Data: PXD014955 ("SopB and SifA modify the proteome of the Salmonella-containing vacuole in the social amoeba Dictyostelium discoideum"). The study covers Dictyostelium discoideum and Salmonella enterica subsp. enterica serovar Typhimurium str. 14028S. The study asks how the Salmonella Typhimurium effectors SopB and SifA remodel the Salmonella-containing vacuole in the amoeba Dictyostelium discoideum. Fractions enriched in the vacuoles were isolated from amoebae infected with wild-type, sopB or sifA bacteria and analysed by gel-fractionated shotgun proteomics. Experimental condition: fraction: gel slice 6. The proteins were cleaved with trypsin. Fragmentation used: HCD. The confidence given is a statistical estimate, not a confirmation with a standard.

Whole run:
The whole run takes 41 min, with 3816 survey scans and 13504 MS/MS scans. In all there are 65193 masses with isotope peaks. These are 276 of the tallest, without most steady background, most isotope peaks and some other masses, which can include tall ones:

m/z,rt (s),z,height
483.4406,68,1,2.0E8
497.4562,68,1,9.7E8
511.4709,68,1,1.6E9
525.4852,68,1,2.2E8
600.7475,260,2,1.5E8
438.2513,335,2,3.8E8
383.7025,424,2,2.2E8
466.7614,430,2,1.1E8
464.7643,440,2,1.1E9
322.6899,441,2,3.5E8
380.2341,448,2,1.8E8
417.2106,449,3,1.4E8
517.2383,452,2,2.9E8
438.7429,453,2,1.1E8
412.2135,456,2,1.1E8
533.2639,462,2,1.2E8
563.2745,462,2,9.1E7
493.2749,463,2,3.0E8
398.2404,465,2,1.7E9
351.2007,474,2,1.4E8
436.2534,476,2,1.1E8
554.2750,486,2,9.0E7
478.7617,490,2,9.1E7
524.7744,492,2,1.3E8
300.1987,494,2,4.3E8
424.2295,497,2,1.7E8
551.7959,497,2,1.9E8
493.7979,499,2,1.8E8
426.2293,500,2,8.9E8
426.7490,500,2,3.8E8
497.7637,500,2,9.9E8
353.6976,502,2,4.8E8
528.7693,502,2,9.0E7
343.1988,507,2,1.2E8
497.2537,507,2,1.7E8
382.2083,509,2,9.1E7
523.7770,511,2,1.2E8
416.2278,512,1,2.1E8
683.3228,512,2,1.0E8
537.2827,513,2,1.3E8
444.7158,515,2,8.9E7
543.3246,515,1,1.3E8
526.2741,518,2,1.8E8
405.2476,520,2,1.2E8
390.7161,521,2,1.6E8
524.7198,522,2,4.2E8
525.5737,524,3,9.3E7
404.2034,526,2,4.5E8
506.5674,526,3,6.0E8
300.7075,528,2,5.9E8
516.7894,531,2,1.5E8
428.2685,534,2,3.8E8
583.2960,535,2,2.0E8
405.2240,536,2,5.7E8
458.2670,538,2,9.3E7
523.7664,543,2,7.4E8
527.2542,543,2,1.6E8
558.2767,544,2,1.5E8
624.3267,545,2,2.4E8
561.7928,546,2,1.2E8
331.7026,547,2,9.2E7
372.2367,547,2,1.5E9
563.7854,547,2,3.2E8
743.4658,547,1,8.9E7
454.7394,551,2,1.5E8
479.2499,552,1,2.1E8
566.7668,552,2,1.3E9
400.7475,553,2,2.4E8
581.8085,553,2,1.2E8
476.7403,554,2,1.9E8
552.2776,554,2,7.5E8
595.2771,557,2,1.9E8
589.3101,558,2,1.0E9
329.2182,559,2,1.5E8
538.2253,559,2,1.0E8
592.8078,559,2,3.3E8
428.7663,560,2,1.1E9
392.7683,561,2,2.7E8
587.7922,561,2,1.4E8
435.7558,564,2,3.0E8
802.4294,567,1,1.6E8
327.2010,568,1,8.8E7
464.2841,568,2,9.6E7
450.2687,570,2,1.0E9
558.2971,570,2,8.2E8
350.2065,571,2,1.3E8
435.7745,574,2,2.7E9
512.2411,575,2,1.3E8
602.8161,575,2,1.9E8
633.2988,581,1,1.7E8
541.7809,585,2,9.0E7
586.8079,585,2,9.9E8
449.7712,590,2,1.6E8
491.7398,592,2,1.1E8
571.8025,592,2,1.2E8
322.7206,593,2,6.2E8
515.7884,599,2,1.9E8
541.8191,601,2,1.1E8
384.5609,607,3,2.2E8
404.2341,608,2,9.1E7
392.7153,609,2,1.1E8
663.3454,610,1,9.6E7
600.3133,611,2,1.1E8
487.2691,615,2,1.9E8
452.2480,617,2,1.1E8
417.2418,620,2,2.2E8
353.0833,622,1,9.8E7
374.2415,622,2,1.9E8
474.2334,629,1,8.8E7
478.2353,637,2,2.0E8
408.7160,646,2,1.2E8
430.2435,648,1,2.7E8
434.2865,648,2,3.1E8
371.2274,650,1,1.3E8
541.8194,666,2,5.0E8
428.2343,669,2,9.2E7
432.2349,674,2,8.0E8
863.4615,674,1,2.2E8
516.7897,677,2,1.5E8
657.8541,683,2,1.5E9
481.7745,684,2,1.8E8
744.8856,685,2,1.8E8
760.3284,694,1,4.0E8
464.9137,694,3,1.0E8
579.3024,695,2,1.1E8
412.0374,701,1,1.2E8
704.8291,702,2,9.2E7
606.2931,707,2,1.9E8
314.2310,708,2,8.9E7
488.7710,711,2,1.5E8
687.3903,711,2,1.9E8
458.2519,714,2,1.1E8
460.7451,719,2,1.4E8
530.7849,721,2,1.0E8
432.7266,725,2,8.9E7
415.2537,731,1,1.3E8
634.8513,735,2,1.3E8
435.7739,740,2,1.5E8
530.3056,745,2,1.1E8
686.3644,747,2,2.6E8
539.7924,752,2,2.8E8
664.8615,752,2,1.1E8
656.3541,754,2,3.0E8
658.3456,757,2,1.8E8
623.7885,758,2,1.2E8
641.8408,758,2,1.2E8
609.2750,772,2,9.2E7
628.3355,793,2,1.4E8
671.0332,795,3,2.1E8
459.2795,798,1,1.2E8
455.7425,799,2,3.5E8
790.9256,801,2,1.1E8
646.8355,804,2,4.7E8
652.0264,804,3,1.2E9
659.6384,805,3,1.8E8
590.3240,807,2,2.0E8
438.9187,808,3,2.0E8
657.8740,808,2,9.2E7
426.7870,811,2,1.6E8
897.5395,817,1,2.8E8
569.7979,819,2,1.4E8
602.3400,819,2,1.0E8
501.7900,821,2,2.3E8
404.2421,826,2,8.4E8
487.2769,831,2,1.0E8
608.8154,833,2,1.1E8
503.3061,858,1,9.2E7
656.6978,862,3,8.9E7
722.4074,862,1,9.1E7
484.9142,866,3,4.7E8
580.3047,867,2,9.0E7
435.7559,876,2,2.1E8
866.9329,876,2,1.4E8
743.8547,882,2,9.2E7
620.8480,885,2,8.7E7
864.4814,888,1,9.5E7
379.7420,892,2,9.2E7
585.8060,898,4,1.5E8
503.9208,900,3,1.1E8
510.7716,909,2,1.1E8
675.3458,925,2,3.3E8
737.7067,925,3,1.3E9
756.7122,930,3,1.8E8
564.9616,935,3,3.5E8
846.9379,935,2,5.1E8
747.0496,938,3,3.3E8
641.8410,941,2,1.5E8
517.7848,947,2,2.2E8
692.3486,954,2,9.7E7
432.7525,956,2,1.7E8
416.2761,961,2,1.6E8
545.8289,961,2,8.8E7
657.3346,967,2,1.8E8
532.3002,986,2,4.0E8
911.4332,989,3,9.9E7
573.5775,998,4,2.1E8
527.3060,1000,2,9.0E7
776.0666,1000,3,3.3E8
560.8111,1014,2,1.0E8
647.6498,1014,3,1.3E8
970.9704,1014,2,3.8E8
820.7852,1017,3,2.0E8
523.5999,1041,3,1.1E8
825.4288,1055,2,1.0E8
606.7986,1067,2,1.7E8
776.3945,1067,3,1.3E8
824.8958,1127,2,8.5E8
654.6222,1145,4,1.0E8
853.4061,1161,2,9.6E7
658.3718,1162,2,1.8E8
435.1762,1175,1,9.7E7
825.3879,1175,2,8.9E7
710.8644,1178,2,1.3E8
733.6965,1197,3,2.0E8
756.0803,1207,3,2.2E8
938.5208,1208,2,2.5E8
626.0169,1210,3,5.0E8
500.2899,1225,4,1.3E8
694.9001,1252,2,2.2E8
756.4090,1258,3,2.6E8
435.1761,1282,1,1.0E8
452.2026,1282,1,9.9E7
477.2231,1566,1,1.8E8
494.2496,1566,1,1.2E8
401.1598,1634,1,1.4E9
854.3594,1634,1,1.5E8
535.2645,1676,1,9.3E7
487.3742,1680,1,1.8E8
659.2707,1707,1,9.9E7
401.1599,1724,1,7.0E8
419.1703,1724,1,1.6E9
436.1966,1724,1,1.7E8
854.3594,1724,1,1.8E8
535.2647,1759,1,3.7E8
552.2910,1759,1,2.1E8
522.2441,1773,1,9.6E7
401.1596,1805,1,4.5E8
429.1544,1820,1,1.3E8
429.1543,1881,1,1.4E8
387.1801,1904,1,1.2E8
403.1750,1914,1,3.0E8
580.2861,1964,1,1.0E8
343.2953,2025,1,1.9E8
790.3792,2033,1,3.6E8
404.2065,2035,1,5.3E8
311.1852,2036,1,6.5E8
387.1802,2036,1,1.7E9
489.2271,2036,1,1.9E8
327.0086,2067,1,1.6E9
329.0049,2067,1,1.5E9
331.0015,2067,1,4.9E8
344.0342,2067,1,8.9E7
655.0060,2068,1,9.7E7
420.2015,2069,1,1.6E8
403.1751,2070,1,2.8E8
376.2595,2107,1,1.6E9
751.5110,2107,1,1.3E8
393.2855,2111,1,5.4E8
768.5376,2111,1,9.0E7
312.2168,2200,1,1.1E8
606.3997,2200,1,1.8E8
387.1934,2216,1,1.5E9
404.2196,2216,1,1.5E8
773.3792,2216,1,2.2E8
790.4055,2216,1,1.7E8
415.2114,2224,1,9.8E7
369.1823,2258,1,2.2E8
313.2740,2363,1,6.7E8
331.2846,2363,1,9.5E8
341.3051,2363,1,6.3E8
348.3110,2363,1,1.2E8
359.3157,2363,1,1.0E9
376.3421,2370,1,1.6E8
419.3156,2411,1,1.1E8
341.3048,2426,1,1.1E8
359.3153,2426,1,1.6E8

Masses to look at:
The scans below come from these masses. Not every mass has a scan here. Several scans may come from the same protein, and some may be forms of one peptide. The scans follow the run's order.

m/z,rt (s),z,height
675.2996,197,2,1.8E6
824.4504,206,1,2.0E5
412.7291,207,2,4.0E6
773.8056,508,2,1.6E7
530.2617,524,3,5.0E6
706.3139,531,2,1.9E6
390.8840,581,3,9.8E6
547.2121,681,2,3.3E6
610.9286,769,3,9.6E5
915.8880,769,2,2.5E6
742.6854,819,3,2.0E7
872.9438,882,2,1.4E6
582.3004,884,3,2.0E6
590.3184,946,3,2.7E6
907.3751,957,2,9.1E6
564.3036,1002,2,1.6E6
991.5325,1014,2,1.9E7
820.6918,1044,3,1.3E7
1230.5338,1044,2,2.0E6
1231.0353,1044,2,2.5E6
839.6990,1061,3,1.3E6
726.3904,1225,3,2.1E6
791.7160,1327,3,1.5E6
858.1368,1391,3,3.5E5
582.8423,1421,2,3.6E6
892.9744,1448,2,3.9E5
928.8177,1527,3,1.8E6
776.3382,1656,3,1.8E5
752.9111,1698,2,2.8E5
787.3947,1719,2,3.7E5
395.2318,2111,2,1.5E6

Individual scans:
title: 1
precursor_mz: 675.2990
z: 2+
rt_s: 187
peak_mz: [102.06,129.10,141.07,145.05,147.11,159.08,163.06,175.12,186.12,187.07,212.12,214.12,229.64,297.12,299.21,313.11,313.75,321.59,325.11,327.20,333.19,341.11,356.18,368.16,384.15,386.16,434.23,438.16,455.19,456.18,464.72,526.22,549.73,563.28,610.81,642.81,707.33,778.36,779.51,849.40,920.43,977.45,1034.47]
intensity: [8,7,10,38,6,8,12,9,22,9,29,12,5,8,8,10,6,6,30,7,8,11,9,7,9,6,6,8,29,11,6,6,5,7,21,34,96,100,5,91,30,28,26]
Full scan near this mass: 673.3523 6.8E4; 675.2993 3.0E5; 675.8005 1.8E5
Rank 1: no confident match

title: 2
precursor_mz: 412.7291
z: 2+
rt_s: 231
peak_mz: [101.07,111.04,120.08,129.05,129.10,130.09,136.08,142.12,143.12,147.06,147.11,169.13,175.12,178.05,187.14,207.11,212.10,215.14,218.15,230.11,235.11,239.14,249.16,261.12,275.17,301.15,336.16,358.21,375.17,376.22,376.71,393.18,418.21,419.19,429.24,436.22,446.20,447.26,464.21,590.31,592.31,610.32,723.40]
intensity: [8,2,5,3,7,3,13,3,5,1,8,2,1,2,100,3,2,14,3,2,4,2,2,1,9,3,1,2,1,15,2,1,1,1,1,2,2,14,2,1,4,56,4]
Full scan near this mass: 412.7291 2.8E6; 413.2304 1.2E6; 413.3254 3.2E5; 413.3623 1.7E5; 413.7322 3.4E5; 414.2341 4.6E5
Rank 1: TLYATGAK
Est. probability: 99%
Annotation: 129.10 y1-H2O | 130.09 y1-NH3 | 136.08 immonium Y | 147.11 y1 | 187.14 a2 | 207.11 int YA-CO | 212.10 int ATG-H2O | 215.14 b2 | 218.15 y2 | 230.11 int ATG | 235.11 int YA | 275.17 y3 | 301.15 int ATGA | 336.16 int YAT | 358.21 y4-H2O | 376.22 y4 | 393.18 int YATG | 429.24 y5-H2O | 447.26 y5 | 592.31 y6-H2O | 610.32 y6 | 723.40 y7

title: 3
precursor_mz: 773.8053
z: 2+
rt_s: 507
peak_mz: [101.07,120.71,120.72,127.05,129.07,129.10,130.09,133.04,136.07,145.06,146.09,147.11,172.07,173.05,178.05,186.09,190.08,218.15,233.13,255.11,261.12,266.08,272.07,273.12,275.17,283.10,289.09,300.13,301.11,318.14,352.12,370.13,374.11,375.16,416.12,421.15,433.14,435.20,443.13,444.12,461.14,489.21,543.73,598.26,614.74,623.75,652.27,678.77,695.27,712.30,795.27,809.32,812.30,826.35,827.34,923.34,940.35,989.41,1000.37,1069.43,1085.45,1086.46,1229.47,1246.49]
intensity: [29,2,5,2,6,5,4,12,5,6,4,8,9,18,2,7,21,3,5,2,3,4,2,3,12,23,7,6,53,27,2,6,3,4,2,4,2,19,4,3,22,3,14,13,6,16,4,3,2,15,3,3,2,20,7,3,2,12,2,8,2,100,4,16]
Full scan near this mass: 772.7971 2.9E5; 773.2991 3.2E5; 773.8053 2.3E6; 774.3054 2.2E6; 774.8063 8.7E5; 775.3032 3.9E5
Rank 1: DGQC(cam)PYNNYC(cam)GAK
Est. probability: 99%
Annotation: 101.07 immonium Q | 129.07 int GA | 129.10 y1-H2O | 130.09 y1-NH3 | 133.04 immonium C(cam) | 136.07 immonium Y | 145.06 a2 | 147.11 y1 | 173.05 b2 | 186.09 int GQ | 218.15 y2 | 233.13 int PY-CO | 261.12 int PY | 273.12 a3 | 275.17 y3 | 283.10 b3-H2O | 289.09 int QC(cam) | 301.11 b3 | 375.16 int PYN | 421.15 int C(cam)PY | 435.20 y4 | 443.13 b4-H2O | 444.12 b4-NH3 | 461.14 b4 | 489.21 int PYNN | 543.73 y9++ | 598.26 y5 | 623.75 y10++ | 652.27 int PYNNY | 695.27 y6-NH3 | 712.30 y6 | 809.32 y7-NH3 | 812.30 int PYNNYC(cam) | 826.35 y7 | 989.41 y8 | 1069.43 y9-NH3 | 1086.46 y9 | 1229.47 y10-NH3 | 1246.49 y10

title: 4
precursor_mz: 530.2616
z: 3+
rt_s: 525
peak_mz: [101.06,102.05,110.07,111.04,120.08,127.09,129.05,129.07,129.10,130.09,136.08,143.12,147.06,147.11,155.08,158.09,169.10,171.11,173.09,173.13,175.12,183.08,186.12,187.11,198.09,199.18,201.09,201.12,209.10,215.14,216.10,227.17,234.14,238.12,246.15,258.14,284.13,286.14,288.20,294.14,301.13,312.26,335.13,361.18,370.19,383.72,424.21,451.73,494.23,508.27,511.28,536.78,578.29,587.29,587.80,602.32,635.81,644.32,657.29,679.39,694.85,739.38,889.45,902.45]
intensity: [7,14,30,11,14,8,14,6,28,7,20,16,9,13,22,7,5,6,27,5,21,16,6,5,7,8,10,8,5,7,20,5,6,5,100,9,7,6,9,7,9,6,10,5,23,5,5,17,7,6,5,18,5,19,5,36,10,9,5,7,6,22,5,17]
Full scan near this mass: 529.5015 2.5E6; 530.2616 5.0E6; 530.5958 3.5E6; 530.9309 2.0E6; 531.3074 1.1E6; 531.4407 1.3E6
Rank 1: EATNTGIYHAGIDAR
Est. probability: 99%
Annotation: 102.05 a1 | 110.07 immonium H | 129.07 int AG | 136.08 immonium Y | 143.12 int GI-CO | 158.09 y1-NH3 | 171.11 int GI | 173.09 a2 | 175.12 y1 | 183.08 b2-H2O | 198.09 int TN-H2O | 201.09 b2 | 209.10 int HA | 216.10 int TN | 246.15 y2 | 284.13 b3-H2O | 286.14 int GID | 301.13 int YH | 361.18 y3 | 370.19 y7++ | 451.73 y8++ | 494.23 b9++ | 508.27 y9++ | 536.78 y10++ | 578.29 y11-H2O++ | 602.32 y6 | 635.81 y12-NH3++ | 644.32 y12++ | 694.85 y13++ | 739.38 y7 | 902.45 y8

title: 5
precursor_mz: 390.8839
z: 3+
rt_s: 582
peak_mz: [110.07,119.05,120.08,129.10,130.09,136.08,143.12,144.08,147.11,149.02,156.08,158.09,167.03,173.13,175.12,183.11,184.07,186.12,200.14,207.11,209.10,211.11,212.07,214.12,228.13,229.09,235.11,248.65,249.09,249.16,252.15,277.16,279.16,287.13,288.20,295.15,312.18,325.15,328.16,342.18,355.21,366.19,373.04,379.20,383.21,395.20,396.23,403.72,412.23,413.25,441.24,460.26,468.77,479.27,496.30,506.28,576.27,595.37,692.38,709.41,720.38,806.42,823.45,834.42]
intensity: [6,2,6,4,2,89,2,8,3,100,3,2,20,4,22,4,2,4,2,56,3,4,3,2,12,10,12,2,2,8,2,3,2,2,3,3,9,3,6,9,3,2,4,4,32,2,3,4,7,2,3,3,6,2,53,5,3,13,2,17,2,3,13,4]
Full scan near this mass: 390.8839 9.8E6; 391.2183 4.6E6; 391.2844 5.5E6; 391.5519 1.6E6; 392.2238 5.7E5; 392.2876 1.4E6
Rank 1: AYLNNVLAHR
Est. probability: 99%
Annotation: 110.07 immonium H | 136.08 immonium Y | 158.09 y1-NH3 | 175.12 y1 | 186.12 int NV-CO | 200.14 int LN-CO | 207.11 a2 | 209.10 int AH | 214.12 int NV | 228.13 int LN | 229.09 int NN | 235.11 b2 | 248.65 y4++ | 249.16 int YL-CO | 277.16 int YL | 295.15 y2-NH3 | 312.18 y2 | 328.16 int NNV | 342.18 int LNN | 355.21 y6++ | 366.19 y3-NH3 | 383.21 y3 | 403.72 y7-NH3++ | 412.23 y7++ | 441.24 int LNNV | 468.77 y8++ | 479.27 y4-NH3 | 496.30 y4 | 576.27 b5 | 595.37 y5 | 692.38 y6-NH3 | 709.41 y6 | 806.42 y7-NH3 | 823.45 y7

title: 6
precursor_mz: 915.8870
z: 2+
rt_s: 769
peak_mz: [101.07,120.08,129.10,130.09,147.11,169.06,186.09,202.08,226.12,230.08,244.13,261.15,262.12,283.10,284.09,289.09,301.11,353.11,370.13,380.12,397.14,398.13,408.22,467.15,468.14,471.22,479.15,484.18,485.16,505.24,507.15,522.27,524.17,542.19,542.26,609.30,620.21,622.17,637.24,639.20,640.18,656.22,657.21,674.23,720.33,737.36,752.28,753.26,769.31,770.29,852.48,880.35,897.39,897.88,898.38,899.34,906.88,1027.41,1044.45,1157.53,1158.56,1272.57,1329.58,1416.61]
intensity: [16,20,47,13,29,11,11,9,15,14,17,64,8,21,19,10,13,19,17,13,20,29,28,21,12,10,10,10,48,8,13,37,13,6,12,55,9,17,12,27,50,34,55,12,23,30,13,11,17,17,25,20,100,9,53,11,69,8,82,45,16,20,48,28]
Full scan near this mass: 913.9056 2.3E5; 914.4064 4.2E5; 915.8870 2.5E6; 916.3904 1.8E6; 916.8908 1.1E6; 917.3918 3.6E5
Rank 1: QGDNSGDLFC(cam)QSNFNK
Est. probability: 99%
Annotation: 101.07 a1 | 120.08 immonium F | 129.10 y1-H2O | 130.09 y1-NH3 | 147.11 y1 | 169.06 b2-NH3 | 186.09 b2 | 202.08 int NS | 230.08 int DN | 244.13 y2-NH3 | 261.15 y2 | 262.12 int NF | 283.10 b3-H2O | 284.09 b3-NH3 | 289.09 int C(cam)Q | 301.11 b3 | 397.14 b4-H2O | 398.13 b4-NH3 | 408.22 y3 | 484.18 b5-H2O | 485.16 b5-NH3 | 505.24 y4-NH3 | 522.27 y4 | 609.30 y5 | 656.22 b7-H2O | 657.21 b7-NH3 | 674.23 b7 | 720.33 y6-NH3 | 737.36 y6 | 769.31 b8-H2O | 770.29 b8-NH3 | 880.35 y7-NH3 | 897.39 y7 | 906.88 p-H2O++ | 1044.45 y8 | 1157.53 y9 | 1272.57 y10 | 1329.58 y11 | 1416.61 y12

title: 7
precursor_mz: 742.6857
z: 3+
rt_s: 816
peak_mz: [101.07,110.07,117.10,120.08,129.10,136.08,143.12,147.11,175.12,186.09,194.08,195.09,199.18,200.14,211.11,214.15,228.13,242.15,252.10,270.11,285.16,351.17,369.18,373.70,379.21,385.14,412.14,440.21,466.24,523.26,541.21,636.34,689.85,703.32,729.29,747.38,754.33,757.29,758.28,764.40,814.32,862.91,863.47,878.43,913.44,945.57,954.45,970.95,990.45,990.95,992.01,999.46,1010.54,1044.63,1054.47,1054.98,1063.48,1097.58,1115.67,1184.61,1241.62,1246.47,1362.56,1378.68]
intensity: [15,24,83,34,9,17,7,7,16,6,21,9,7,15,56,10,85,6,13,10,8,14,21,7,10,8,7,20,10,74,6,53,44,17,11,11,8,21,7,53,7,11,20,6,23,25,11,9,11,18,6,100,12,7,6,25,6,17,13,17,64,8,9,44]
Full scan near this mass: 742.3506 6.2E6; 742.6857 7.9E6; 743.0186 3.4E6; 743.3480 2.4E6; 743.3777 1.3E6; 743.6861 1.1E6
Rank 1: VQGDTC(cam)SVHGSSFVQLGSGFR as its M+1 isotope
Est. probability: 99%
Annotation: 101.07 immonium Q | 110.07 immonium H | 120.08 immonium F | 175.12 y1 | 186.09 int QG | 195.09 int HG | 200.14 a2 | 211.11 b2-NH3 | 214.15 int QL-CO | 228.13 b2 | 242.15 int QL | 285.16 b3 | 373.70 y7-H2O++ | 379.21 y3 | 466.24 y4 | 523.26 y5 | 636.34 y6 | 689.85 y13++ | 747.38 y7-NH3 | 764.40 y7 | 862.91 y16++ | 863.47 y8 | 913.44 y17++ | 970.95 y18++ | 990.45 y19-H2O++ | 990.95 y19-NH3++ | 999.46 y19++ | 1010.54 y9 | 1054.98 y20-NH3++ | 1097.58 y10 | 1184.61 y11 | 1241.62 y12 | 1362.56 b13 | 1378.68 y13

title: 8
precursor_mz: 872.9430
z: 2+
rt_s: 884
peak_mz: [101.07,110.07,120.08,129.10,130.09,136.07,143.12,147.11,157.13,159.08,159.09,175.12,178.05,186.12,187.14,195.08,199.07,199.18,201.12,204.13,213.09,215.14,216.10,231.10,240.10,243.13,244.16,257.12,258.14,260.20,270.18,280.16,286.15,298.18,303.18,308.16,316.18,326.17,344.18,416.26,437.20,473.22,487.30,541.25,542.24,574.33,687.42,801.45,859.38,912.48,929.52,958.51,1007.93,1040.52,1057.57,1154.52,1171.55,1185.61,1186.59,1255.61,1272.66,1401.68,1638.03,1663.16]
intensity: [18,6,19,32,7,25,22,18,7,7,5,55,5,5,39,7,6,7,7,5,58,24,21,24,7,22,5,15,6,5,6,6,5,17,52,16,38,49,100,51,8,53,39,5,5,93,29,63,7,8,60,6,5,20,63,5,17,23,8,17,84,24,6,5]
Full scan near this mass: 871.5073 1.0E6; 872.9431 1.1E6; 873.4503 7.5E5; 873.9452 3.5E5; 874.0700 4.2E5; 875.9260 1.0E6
Rank 1: (ac)-STLESQQQNLSALQR
Est. probability: 99%
Annotation: 101.07 immonium Q | 159.08 int SA | 175.12 y1 | 187.14 int TL-CO | 201.12 int LS | 213.09 b2-H2O | 215.14 int TL | 216.10 int SQ | 231.10 b2 | 243.13 int LE | 257.12 int QQ | 286.15 y2-NH3 | 303.18 y2 | 316.18 a3 | 326.17 b3-H2O | 344.18 b3 | 416.26 y3 | 473.22 b4 | 487.30 y4 | 542.24 b5-H2O | 574.33 y5 | 687.42 y6 | 801.45 y7 | 912.48 y8-NH3 | 929.52 y8 | 1057.57 y9 | 1154.52 b10-NH3 | 1171.55 b10 | 1272.66 y11

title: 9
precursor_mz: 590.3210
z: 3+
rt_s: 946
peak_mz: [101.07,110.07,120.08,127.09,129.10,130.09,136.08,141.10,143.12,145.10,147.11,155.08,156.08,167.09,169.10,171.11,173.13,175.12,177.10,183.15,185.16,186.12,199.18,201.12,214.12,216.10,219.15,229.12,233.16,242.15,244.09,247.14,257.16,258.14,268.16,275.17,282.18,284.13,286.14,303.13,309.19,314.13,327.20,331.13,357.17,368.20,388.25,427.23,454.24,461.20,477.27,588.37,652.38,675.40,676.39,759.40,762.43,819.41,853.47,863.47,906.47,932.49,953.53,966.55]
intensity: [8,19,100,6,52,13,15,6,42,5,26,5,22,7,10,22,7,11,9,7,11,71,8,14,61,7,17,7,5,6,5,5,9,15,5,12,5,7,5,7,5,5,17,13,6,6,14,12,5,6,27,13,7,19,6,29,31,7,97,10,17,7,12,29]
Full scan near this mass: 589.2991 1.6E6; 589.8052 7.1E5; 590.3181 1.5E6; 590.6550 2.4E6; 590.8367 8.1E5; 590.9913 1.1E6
Rank 1: LGFKPTDFTSSSILQK
Est. probability: 99%
Annotation: 101.07 immonium Q | 120.08 immonium F | 129.10 y1-H2O | 130.09 y1-NH3 | 143.12 a2 | 147.11 y1 | 171.11 b2 | 257.16 y2-H2O | 258.14 y2-NH3 | 275.17 y2 | 309.19 int KPT-H2O | 314.13 int PTD | 327.20 int KPT | 388.25 y3 | 461.20 int PTDF | 588.37 y5 | 675.40 y6 | 759.40 b7 | 762.43 y7 | 863.47 y8 | 906.47 b8

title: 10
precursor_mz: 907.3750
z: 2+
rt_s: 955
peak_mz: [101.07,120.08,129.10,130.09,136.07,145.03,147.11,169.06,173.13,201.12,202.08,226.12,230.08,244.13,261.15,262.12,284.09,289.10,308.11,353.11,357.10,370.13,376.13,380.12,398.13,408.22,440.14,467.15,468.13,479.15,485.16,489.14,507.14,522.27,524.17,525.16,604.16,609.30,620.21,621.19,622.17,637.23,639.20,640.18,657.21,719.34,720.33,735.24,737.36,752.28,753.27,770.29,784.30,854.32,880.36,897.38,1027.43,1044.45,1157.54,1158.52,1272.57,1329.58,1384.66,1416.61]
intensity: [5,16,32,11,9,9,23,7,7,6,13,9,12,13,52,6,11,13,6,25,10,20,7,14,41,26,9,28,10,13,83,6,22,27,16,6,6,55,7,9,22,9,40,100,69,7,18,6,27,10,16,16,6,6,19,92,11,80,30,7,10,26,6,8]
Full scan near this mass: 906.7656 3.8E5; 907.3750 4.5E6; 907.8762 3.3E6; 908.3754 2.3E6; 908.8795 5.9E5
Against scan 6, this peptide measures about 17.02 Da lighter. Shared peaks include scan 6's y5, y6, y7, y8, y9, y10, y11 and y12. Shifted by that mass: scan 6's b2 to 169.06, b3 to 284.09, b7 to 657.21.
Rank 1: (pyro)-QGDNSGDLFC(cam)QSNFNK
Est. probability: 99%
Annotation: 101.07 immonium Q | 120.08 immonium F | 129.10 y1-H2O | 130.09 y1-NH3 | 147.11 y1 | 169.06 b2 | 202.08 int NS | 230.08 int DN | 244.13 y2-NH3 | 261.15 y2 | 262.12 int NF | 284.09 b3 | 289.10 int C(cam)Q | 308.11 int FC(cam) | 370.13 a4 | 376.13 int C(cam)QS | 380.12 b4-H2O | 398.13 b4 | 408.22 y3 | 467.15 b5-H2O | 468.13 b5-NH3 | 485.16 b5 | 522.27 y4 | 524.17 b6-H2O | 525.16 b6-NH3 | 609.30 y5 | 639.20 b7-H2O | 640.18 b7-NH3 | 657.21 b7 | 719.34 y6-H2O | 720.33 y6-NH3 | 737.36 y6 | 752.28 b8-H2O | 753.27 b8-NH3 | 770.29 b8 | 880.36 y7-NH3 | 897.38 y7 | 1027.43 y8-NH3 | 1044.45 y8 | 1157.54 y9 | 1272.57 y10 | 1329.58 y11 | 1416.61 y12

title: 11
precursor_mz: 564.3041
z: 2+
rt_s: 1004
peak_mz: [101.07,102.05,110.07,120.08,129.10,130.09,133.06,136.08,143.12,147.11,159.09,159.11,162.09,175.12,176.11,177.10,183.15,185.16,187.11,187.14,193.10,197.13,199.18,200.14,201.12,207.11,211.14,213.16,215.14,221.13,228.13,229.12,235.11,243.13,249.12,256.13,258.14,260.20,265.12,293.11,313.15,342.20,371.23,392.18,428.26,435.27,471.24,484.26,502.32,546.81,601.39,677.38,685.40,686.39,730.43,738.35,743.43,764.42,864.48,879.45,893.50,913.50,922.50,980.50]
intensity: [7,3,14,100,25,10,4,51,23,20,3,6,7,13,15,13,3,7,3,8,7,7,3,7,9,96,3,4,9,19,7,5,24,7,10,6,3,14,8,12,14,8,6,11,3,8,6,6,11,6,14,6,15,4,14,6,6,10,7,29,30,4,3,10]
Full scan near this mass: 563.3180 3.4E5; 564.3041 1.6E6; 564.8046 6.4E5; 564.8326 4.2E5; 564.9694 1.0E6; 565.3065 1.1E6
Rank 1: SFYEVLEIK
Est. probability: 95%
Annotation: 102.05 immonium E | 120.08 immonium F | 129.10 y1-H2O | 130.09 y1-NH3 | 136.08 immonium Y | 147.11 y1 | 185.16 int VL-CO | 201.12 int EV-CO | 207.11 a2 | 213.16 int VL | 215.14 int LE-CO | 229.12 int EV | 235.11 b2 | 243.13 int LE | 260.20 y2 | 265.12 int YE-CO | 293.11 int YE | 342.20 int EVL | 371.23 y3-H2O | 392.18 int YEV | 502.32 y4 | 601.39 y5 | 730.43 y6 | 893.50 y7

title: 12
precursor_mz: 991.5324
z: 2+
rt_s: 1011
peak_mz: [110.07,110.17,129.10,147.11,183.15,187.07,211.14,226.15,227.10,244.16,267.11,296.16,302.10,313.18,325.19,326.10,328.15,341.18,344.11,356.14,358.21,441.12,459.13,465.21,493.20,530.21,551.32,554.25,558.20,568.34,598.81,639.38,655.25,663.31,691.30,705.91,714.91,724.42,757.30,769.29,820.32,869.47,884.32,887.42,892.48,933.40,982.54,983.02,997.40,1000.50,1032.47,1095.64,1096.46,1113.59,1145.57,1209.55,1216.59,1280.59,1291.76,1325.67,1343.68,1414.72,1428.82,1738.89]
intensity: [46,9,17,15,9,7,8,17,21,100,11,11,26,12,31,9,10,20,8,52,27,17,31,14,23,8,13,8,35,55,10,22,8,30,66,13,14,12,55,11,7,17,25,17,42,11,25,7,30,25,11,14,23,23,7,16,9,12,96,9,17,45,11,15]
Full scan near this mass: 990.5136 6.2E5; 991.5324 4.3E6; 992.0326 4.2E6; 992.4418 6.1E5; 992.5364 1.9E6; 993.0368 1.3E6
Rank 1: unidentified

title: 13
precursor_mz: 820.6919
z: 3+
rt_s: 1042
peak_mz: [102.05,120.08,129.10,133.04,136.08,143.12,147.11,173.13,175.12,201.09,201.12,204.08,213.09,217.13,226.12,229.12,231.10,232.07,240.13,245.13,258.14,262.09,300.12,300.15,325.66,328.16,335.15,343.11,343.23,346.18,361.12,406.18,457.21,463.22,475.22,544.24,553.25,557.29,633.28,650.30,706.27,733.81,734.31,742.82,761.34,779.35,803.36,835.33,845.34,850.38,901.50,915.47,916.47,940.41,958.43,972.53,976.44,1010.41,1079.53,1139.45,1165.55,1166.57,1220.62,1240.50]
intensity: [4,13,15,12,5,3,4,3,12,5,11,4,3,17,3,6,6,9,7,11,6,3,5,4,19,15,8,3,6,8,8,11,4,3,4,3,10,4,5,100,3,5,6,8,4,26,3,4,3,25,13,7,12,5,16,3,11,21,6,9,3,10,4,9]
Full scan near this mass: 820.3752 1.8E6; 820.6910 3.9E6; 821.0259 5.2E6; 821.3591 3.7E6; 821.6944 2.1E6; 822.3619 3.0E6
Rank 1: LSGLGETC(cam)GTPFTEC(cam)AEPFAC(cam)R
Est. probability: 99%
Annotation: 102.05 immonium E | 120.08 immonium F | 133.04 immonium C(cam) | 173.13 a2 | 175.12 y1 | 201.09 int AE | 201.12 b2 | 204.08 int C(cam)A-CO | 213.09 int ET-H2O | 217.13 int PF-CO | 231.10 int ET | 232.07 int C(cam)A | 240.13 b3-H2O | 245.13 int PF | 258.14 b3 | 262.09 int TC(cam) | 300.15 int LGE | 325.66 y5++ | 328.16 int TPF-H2O | 335.15 y2 | 343.11 int EC(cam)A-H2O | 346.18 int TPF | 361.12 int EC(cam)A | 406.18 y3 | 553.25 y4 | 557.29 b6 | 633.28 y5-NH3 | 650.30 y5 | 733.81 y12-H2O++ | 734.31 y12-NH3++ | 742.82 y12++ | 761.34 y6-H2O | 779.35 y6 | 850.38 y7 | 958.43 b10-H2O | 976.44 b10 | 1010.41 y8 | 1139.45 y9 | 1240.50 y10

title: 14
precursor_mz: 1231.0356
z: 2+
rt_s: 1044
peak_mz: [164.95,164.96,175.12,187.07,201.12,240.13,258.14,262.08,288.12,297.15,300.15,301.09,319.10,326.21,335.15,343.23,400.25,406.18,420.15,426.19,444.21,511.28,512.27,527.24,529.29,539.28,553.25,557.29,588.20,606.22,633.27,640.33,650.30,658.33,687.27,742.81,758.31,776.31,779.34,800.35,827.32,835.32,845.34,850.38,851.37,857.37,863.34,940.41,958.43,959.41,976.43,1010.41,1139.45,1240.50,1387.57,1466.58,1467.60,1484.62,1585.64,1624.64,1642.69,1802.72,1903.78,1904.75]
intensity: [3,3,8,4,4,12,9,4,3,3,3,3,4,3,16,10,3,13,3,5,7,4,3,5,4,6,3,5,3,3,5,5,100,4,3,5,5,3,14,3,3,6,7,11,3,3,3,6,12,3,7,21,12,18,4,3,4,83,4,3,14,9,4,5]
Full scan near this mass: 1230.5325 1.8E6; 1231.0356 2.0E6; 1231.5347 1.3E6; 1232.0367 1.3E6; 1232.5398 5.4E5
Rank 1: LSGLGETC(cam)GTPFTEC(cam)AEPFAC(cam)R as its M+1 isotope
Est. probability: 99%
Annotation: 175.12 y1 | 187.07 int GE | 201.12 b2 | 240.13 b3-H2O | 258.14 b3 | 262.08 int TC(cam) | 288.12 int GET | 300.15 int LGE | 301.09 int TC(cam)G-H2O | 319.10 int TC(cam)G | 335.15 y2 | 406.18 y3 | 420.15 int TC(cam)GT | 529.29 a6 | 539.28 b6-H2O | 553.25 y4 | 557.29 b6 | 633.27 y5-NH3 | 640.33 b7-H2O | 650.30 y5 | 658.33 b7 | 742.81 y12++ | 779.34 y6 | 800.35 b8-H2O | 850.38 y7 | 857.37 b9-H2O | 958.43 b10-H2O | 976.43 b10 | 1010.41 y8 | 1139.45 y9 | 1240.50 y10 | 1387.57 y11 | 1467.60 y12-NH3 | 1484.62 y12 | 1642.69 y14 | 1802.72 y15 | 1903.78 y16

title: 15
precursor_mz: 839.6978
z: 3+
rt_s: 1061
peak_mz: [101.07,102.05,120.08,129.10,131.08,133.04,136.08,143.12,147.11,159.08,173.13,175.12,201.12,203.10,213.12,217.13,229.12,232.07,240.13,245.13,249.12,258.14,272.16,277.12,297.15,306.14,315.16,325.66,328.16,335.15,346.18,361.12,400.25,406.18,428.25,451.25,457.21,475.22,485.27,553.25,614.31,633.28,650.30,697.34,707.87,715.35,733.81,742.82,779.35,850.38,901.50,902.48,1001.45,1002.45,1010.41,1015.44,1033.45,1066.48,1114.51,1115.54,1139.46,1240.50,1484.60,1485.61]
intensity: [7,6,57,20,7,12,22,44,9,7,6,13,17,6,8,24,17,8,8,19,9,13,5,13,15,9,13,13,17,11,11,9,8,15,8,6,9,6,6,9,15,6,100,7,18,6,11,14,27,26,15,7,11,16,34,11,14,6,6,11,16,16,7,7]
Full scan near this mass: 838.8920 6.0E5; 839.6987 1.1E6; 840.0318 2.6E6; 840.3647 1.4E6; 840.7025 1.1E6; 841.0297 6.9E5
Relative to scan 13, the neutral mass is about 57.02 Da heavier. The peaks in common include that scan's y5, y5++, y6, y7, y8, y9, y10 and y12++. Moved by the same mass: scan 13's b2 to 258.14, b3 to 315.16, b6 to 614.31, b10 to 1033.45.
Rank 1: (cam)-LSGLGETC(cam)GTPFTEC(cam)AEPFAC(cam)R
Est. probability: 70%
Annotation: 102.05 immonium E | 120.08 immonium F | 131.08 int GT-CO | 133.04 immonium C(cam) | 143.12 a1 | 159.08 int GT | 175.12 y1 | 217.13 int PF-CO | 232.07 int C(cam)A | 240.13 b2-H2O | 245.13 int PF | 249.12 int FT | 258.14 b2 | 297.15 b3-H2O | 315.16 b3 | 325.66 y5++ | 328.16 int TPF-H2O | 335.15 y2 | 346.18 int TPF | 361.12 int EC(cam)A | 400.25 a4 | 406.18 y3 | 428.25 b4 | 475.22 int PFTE | 485.27 b5 | 553.25 y4 | 614.31 b6 | 633.28 y5-NH3 | 650.30 y5 | 697.34 b7-H2O | 715.35 b7 | 733.81 y12-H2O++ | 742.82 y12++ | 779.35 y6 | 850.38 y7 | 1010.41 y8 | 1015.44 b10-H2O | 1033.45 b10 | 1139.46 y9 | 1240.50 y10

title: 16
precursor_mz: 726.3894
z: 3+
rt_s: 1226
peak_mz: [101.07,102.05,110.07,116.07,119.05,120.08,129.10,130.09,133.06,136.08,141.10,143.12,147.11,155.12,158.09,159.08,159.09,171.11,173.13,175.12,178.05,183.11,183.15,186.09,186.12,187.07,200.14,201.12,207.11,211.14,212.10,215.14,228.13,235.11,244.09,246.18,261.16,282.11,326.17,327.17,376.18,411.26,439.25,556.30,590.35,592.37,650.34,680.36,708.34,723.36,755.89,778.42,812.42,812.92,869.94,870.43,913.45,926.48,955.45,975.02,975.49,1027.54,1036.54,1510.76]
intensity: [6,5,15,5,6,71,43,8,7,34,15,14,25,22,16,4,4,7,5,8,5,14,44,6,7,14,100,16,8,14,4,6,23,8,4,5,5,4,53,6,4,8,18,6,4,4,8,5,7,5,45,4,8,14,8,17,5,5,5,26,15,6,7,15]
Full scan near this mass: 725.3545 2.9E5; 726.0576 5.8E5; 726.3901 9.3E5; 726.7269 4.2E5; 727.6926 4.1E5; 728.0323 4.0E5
Rank 1: NIPIDLPSGDKIDIEYFVK as its M+1 isotope
Est. probability: 99%
Annotation: 102.05 immonium E | 120.08 immonium F | 129.10 y1-H2O | 130.09 y1-NH3 | 136.08 immonium Y | 147.11 y1 | 183.15 int IP-CO | 200.14 a2 | 211.14 int IP | 228.13 b2 | 246.18 y2 | 326.17 int PID | 439.25 int IPID | 556.30 y4 | 650.34 y17+++ | 755.89 y13++ | 812.42 y14++ | 812.92 y14++ iso1 | 869.94 y15++ | 913.45 y7 | 926.48 y16++ | 975.02 y17++ | 1510.76 y13

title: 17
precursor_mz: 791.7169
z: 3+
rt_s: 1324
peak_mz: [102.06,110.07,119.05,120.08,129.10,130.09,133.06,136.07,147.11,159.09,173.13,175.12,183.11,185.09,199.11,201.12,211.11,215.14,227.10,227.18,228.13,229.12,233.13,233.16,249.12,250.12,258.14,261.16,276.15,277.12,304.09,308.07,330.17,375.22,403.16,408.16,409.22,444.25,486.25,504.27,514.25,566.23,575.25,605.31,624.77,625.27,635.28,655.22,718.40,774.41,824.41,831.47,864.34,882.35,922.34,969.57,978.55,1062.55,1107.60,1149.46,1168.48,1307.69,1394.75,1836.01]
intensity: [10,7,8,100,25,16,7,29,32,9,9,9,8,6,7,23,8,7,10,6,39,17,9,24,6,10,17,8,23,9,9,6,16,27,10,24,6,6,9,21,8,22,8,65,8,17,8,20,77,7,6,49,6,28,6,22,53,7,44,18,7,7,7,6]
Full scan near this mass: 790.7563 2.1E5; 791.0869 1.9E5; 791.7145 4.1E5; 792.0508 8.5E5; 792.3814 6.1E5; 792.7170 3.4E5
Rank 1: INPYM(ox)C(cam)SPSTVEFILTEVEK
Est. probability: 99%
Annotation: 102.06 immonium E | 120.08 immonium F | 129.10 y1-H2O | 130.09 y1-NH3 | 136.07 immonium Y | 147.11 y1 | 173.13 int TV-CO | 183.11 int TV-H2O | 185.09 int SP | 201.12 int TV | 211.11 b2-NH3 | 215.14 int LT | 227.18 int IL | 228.13 b2 | 229.12 int VE | 233.16 int FI-CO | 249.12 int EF-CO | 258.14 y2-H2O | 261.16 int FI | 276.15 y2 | 277.12 int EF | 308.07 int M(ox)C(cam) | 330.17 int TVE | 375.22 y3 | 408.16 int PYM(ox) | 486.25 y4-H2O | 504.27 y4 | 514.25 int PSTVE | 605.31 y5 | 635.28 b5 | 655.22 int PYM(ox)C(cam)S | 718.40 y6 | 831.47 y7 | 864.34 b7-H2O | 882.35 b7 | 978.55 y8 | 1107.60 y9 | 1149.46 b10-H2O | 1307.69 y11 | 1394.75 y12

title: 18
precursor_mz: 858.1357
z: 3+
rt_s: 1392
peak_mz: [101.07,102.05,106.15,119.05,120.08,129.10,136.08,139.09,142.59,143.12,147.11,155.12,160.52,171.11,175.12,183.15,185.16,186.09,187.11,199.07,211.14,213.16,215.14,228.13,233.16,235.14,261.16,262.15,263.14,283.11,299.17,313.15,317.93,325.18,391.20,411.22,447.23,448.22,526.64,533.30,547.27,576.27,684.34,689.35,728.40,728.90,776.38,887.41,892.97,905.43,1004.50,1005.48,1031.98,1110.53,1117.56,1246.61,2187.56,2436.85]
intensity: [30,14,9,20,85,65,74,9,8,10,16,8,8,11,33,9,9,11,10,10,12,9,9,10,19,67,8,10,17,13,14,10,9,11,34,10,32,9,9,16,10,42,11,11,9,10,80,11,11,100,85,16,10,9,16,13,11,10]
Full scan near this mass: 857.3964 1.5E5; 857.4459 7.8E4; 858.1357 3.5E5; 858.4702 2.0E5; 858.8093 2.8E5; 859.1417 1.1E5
Rank 1: YVQGIVKPGLGLTELVESLENASR
Est. probability: 99%
Annotation: 101.07 immonium Q | 102.05 immonium E | 136.08 immonium Y | 143.12 int GI-CO | 171.11 int GI | 175.12 y1 | 185.16 int IV-CO | 186.09 int QG | 213.16 int IV | 215.14 int LT | 228.13 int VQ | 235.14 a2 | 262.15 y2 | 263.14 b2 | 299.17 int QGI | 325.18 int PGLG | 391.20 b3 | 447.23 y4 | 448.22 b4 | 576.27 y5 | 689.35 y6 | 776.38 y7 | 887.41 y8-H2O | 892.97 y17++ | 905.43 y8 | 1004.50 y9 | 1246.61 y11

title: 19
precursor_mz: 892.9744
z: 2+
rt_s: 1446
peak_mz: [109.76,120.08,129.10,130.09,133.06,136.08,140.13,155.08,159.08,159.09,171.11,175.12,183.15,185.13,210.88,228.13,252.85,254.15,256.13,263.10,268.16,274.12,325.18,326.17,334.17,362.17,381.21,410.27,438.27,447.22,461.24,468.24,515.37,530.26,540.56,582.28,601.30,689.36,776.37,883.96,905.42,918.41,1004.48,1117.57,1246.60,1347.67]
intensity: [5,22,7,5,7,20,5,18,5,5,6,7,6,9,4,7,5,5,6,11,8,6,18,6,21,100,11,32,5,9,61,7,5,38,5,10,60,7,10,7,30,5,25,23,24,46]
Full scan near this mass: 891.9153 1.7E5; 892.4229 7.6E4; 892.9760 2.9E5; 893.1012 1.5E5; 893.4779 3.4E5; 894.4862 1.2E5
Against scan 18, the neutral mass is about 787.45 Da lighter. Recurring here: that scan's y1, y4, y6, y7, y8, y9 and y11.
Rank 1: PGLGLTELVESLENASR
Est. probability: 99%
Annotation: 155.08 b2 | 175.12 y1 | 228.13 int GLG | 268.16 b3 | 325.18 b4 | 410.27 a5 | 438.27 b5 | 447.22 y4 | 689.36 y6 | 776.37 y7 | 883.96 p-H2O++ | 905.42 y8 | 1004.48 y9 | 1117.57 y10 | 1246.60 y11 | 1347.67 y12

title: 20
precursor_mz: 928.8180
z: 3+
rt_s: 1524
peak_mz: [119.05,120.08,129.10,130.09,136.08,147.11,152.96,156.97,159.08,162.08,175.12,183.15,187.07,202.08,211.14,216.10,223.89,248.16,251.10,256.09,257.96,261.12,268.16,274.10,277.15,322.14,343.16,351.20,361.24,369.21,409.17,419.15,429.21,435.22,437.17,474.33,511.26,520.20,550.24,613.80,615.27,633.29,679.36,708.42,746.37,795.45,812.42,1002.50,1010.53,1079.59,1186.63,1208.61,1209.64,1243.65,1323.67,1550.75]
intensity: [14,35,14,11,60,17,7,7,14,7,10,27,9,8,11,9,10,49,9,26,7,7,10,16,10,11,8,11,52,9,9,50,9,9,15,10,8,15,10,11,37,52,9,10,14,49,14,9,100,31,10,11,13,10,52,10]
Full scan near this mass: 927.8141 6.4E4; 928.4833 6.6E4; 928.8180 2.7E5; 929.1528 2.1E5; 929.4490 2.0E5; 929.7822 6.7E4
Rank 1: DASYITIPLGTTGGLDEGNLSSFLLTK as its M+1 isotope
Est. probability: 99%
Annotation: 120.08 immonium F | 129.10 y1-H2O | 130.09 y1-NH3 | 136.08 immonium Y | 147.11 y1 | 159.08 a2 | 183.15 int IP-CO | 187.07 b2 | 211.14 int IP | 216.10 int TGG | 248.16 y2 | 251.10 int SY | 256.09 b3-H2O | 268.16 int PLG | 274.10 b3 | 322.14 int ASY | 343.16 int GGLD | 361.24 y3 | 369.21 int PLGT | 409.17 a4 | 419.15 b4-H2O | 435.22 int ASYI | 437.17 b4 | 474.33 y4 | 550.24 b5 | 633.29 b6-H2O | 708.42 y6 | 746.37 b7-H2O | 795.45 y7 | 1010.53 y20++ | 1079.59 y10 | 1323.67 y12

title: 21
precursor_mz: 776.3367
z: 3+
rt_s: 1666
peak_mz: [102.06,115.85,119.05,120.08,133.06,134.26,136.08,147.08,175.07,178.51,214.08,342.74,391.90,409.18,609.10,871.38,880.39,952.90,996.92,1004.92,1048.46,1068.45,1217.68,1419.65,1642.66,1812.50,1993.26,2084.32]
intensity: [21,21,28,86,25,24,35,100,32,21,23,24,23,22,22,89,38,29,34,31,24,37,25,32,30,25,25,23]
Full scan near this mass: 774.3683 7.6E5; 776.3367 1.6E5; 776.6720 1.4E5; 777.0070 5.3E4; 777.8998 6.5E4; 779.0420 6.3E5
Rank 1: unassigned

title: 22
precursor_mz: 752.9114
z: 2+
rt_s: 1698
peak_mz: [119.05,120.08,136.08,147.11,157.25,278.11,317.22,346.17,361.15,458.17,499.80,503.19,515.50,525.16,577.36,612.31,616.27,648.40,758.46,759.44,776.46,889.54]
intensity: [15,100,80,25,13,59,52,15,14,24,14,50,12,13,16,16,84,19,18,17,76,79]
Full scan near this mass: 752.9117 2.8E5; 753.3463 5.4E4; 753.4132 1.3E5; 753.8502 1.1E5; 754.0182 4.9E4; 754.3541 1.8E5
Rank 1: (pyro)-QNYNLIQAFLGIK
Est. probability: 99%
Annotation: 120.08 immonium F | 136.08 immonium Y | 147.11 y1 | 278.11 int NY | 317.22 y3 | 361.15 a3 | 503.19 b4 | 577.36 y5 | 616.27 b5 | 648.40 y6 | 759.44 y7-NH3 | 776.46 y7 | 889.54 y8

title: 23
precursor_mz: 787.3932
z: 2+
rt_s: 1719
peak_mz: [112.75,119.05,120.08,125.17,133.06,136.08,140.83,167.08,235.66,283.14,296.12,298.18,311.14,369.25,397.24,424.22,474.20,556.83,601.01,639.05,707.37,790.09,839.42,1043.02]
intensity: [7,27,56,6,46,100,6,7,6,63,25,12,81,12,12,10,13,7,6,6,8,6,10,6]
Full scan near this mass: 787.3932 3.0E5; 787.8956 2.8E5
Rank 1: unassigned

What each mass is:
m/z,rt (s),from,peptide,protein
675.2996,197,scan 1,no label,-
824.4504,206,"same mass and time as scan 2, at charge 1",TLYATGAK,Dd-gdcA
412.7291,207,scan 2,TLYATGAK,Dd-gdcA
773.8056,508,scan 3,DGQC(cam)PYNNYC(cam)GAK,Dd-gdcA
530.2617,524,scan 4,EATNTGIYHAGIDAR,metap2
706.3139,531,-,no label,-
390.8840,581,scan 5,AYLNNVLAHR,rpl17
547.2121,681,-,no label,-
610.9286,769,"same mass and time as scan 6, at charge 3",QGDNSGDLFC(cam)QSNFNK,Dd-gdcA
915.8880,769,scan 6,QGDNSGDLFC(cam)QSNFNK,Dd-gdcA
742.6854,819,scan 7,VQGDTC(cam)SVHGSSFVQLGSGFR as its M+1 isotope,Dd-gdcA
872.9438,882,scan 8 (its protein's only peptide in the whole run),(ac)-STLESQQQNLSALQR,mRNA-decapping enzyme-like protein (Q54KM1) (rests on one peptide)
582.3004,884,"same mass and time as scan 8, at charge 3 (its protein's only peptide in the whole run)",(ac)-STLESQQQNLSALQR,mRNA-decapping enzyme-like protein (Q54KM1) (rests on one peptide)
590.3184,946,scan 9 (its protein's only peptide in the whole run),LGFKPTDFTSSSILQK,pdsA (rests on one peptide)
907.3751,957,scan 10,(pyro)-QGDNSGDLFC(cam)QSNFNK,Dd-gdcA
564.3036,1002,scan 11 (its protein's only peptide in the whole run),SFYEVLEIK,J domain-containing protein (Q54TF9) (rests on one peptide)
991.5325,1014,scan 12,no label,-
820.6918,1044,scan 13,LSGLGETC(cam)GTPFTEC(cam)AEPFAC(cam)R,Dd-gdcA
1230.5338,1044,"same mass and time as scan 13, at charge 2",LSGLGETC(cam)GTPFTEC(cam)AEPFAC(cam)R,Dd-gdcA
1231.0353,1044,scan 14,LSGLGETC(cam)GTPFTEC(cam)AEPFAC(cam)R as its M+1 isotope,Dd-gdcA
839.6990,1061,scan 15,(cam)-LSGLGETC(cam)GTPFTEC(cam)AEPFAC(cam)R (uncertain),"Dd-gdcA, if the peptide is right"
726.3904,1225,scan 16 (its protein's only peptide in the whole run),NIPIDLPSGDKIDIEYFVK as its M+1 isotope,J domain-containing protein (Q54TF9) (rests on one peptide)
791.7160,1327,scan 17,INPYM(ox)C(cam)SPSTVEFILTEVEK,rpl17
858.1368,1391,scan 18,YVQGIVKPGLGLTELVESLENASR,metap2
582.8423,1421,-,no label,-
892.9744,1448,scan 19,PGLGLTELVESLENASR,metap2
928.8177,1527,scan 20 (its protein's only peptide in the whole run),DASYITIPLGTTGGLDEGNLSSFLLTK as its M+1 isotope,pdsA (rests on one peptide)
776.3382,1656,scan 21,no label,-
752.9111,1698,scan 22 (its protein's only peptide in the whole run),(pyro)-QNYNLIQAFLGIK,bip1-1 (rests on one peptide)
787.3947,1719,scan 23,no label,-
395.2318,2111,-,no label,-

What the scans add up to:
- Scans 2, 3, 6, 7, 10, 13 and 14: 5 peptides of Dd-gdcA protein (Dd-gdcA, Q8STF9). These scans cover residues 71-92, 167-174 and 178-227 of its 377 residues. Scan 15 may belong here too.
- Scans 4, 18 and 19: 3 peptides of Methionine aminopeptidase 2 (metap2, Q55C21). These scans cover residues 142-165 and 242-256 of its 436 residues.
- Scans 5 and 17: 2 peptides of Large ribosomal subunit protein uL22 (rpl17, Q54NG2). These scans cover residues 48-57 and 138-157 of its 180 residues.
- Scans 9 and 20: 2 peptides of cAMP/cGMP-dependent 3',5'-cAMP/cGMP phosphodiesterase A (pdsA, P12019). These scans cover residues 83-109 and 210-225 of its 452 residues.
- Scans 11 and 16: 2 peptides of J domain-containing protein (DDB_G0281775, Q54TF9). These scans cover residues 110-118 and 323-341 of its 445 residues.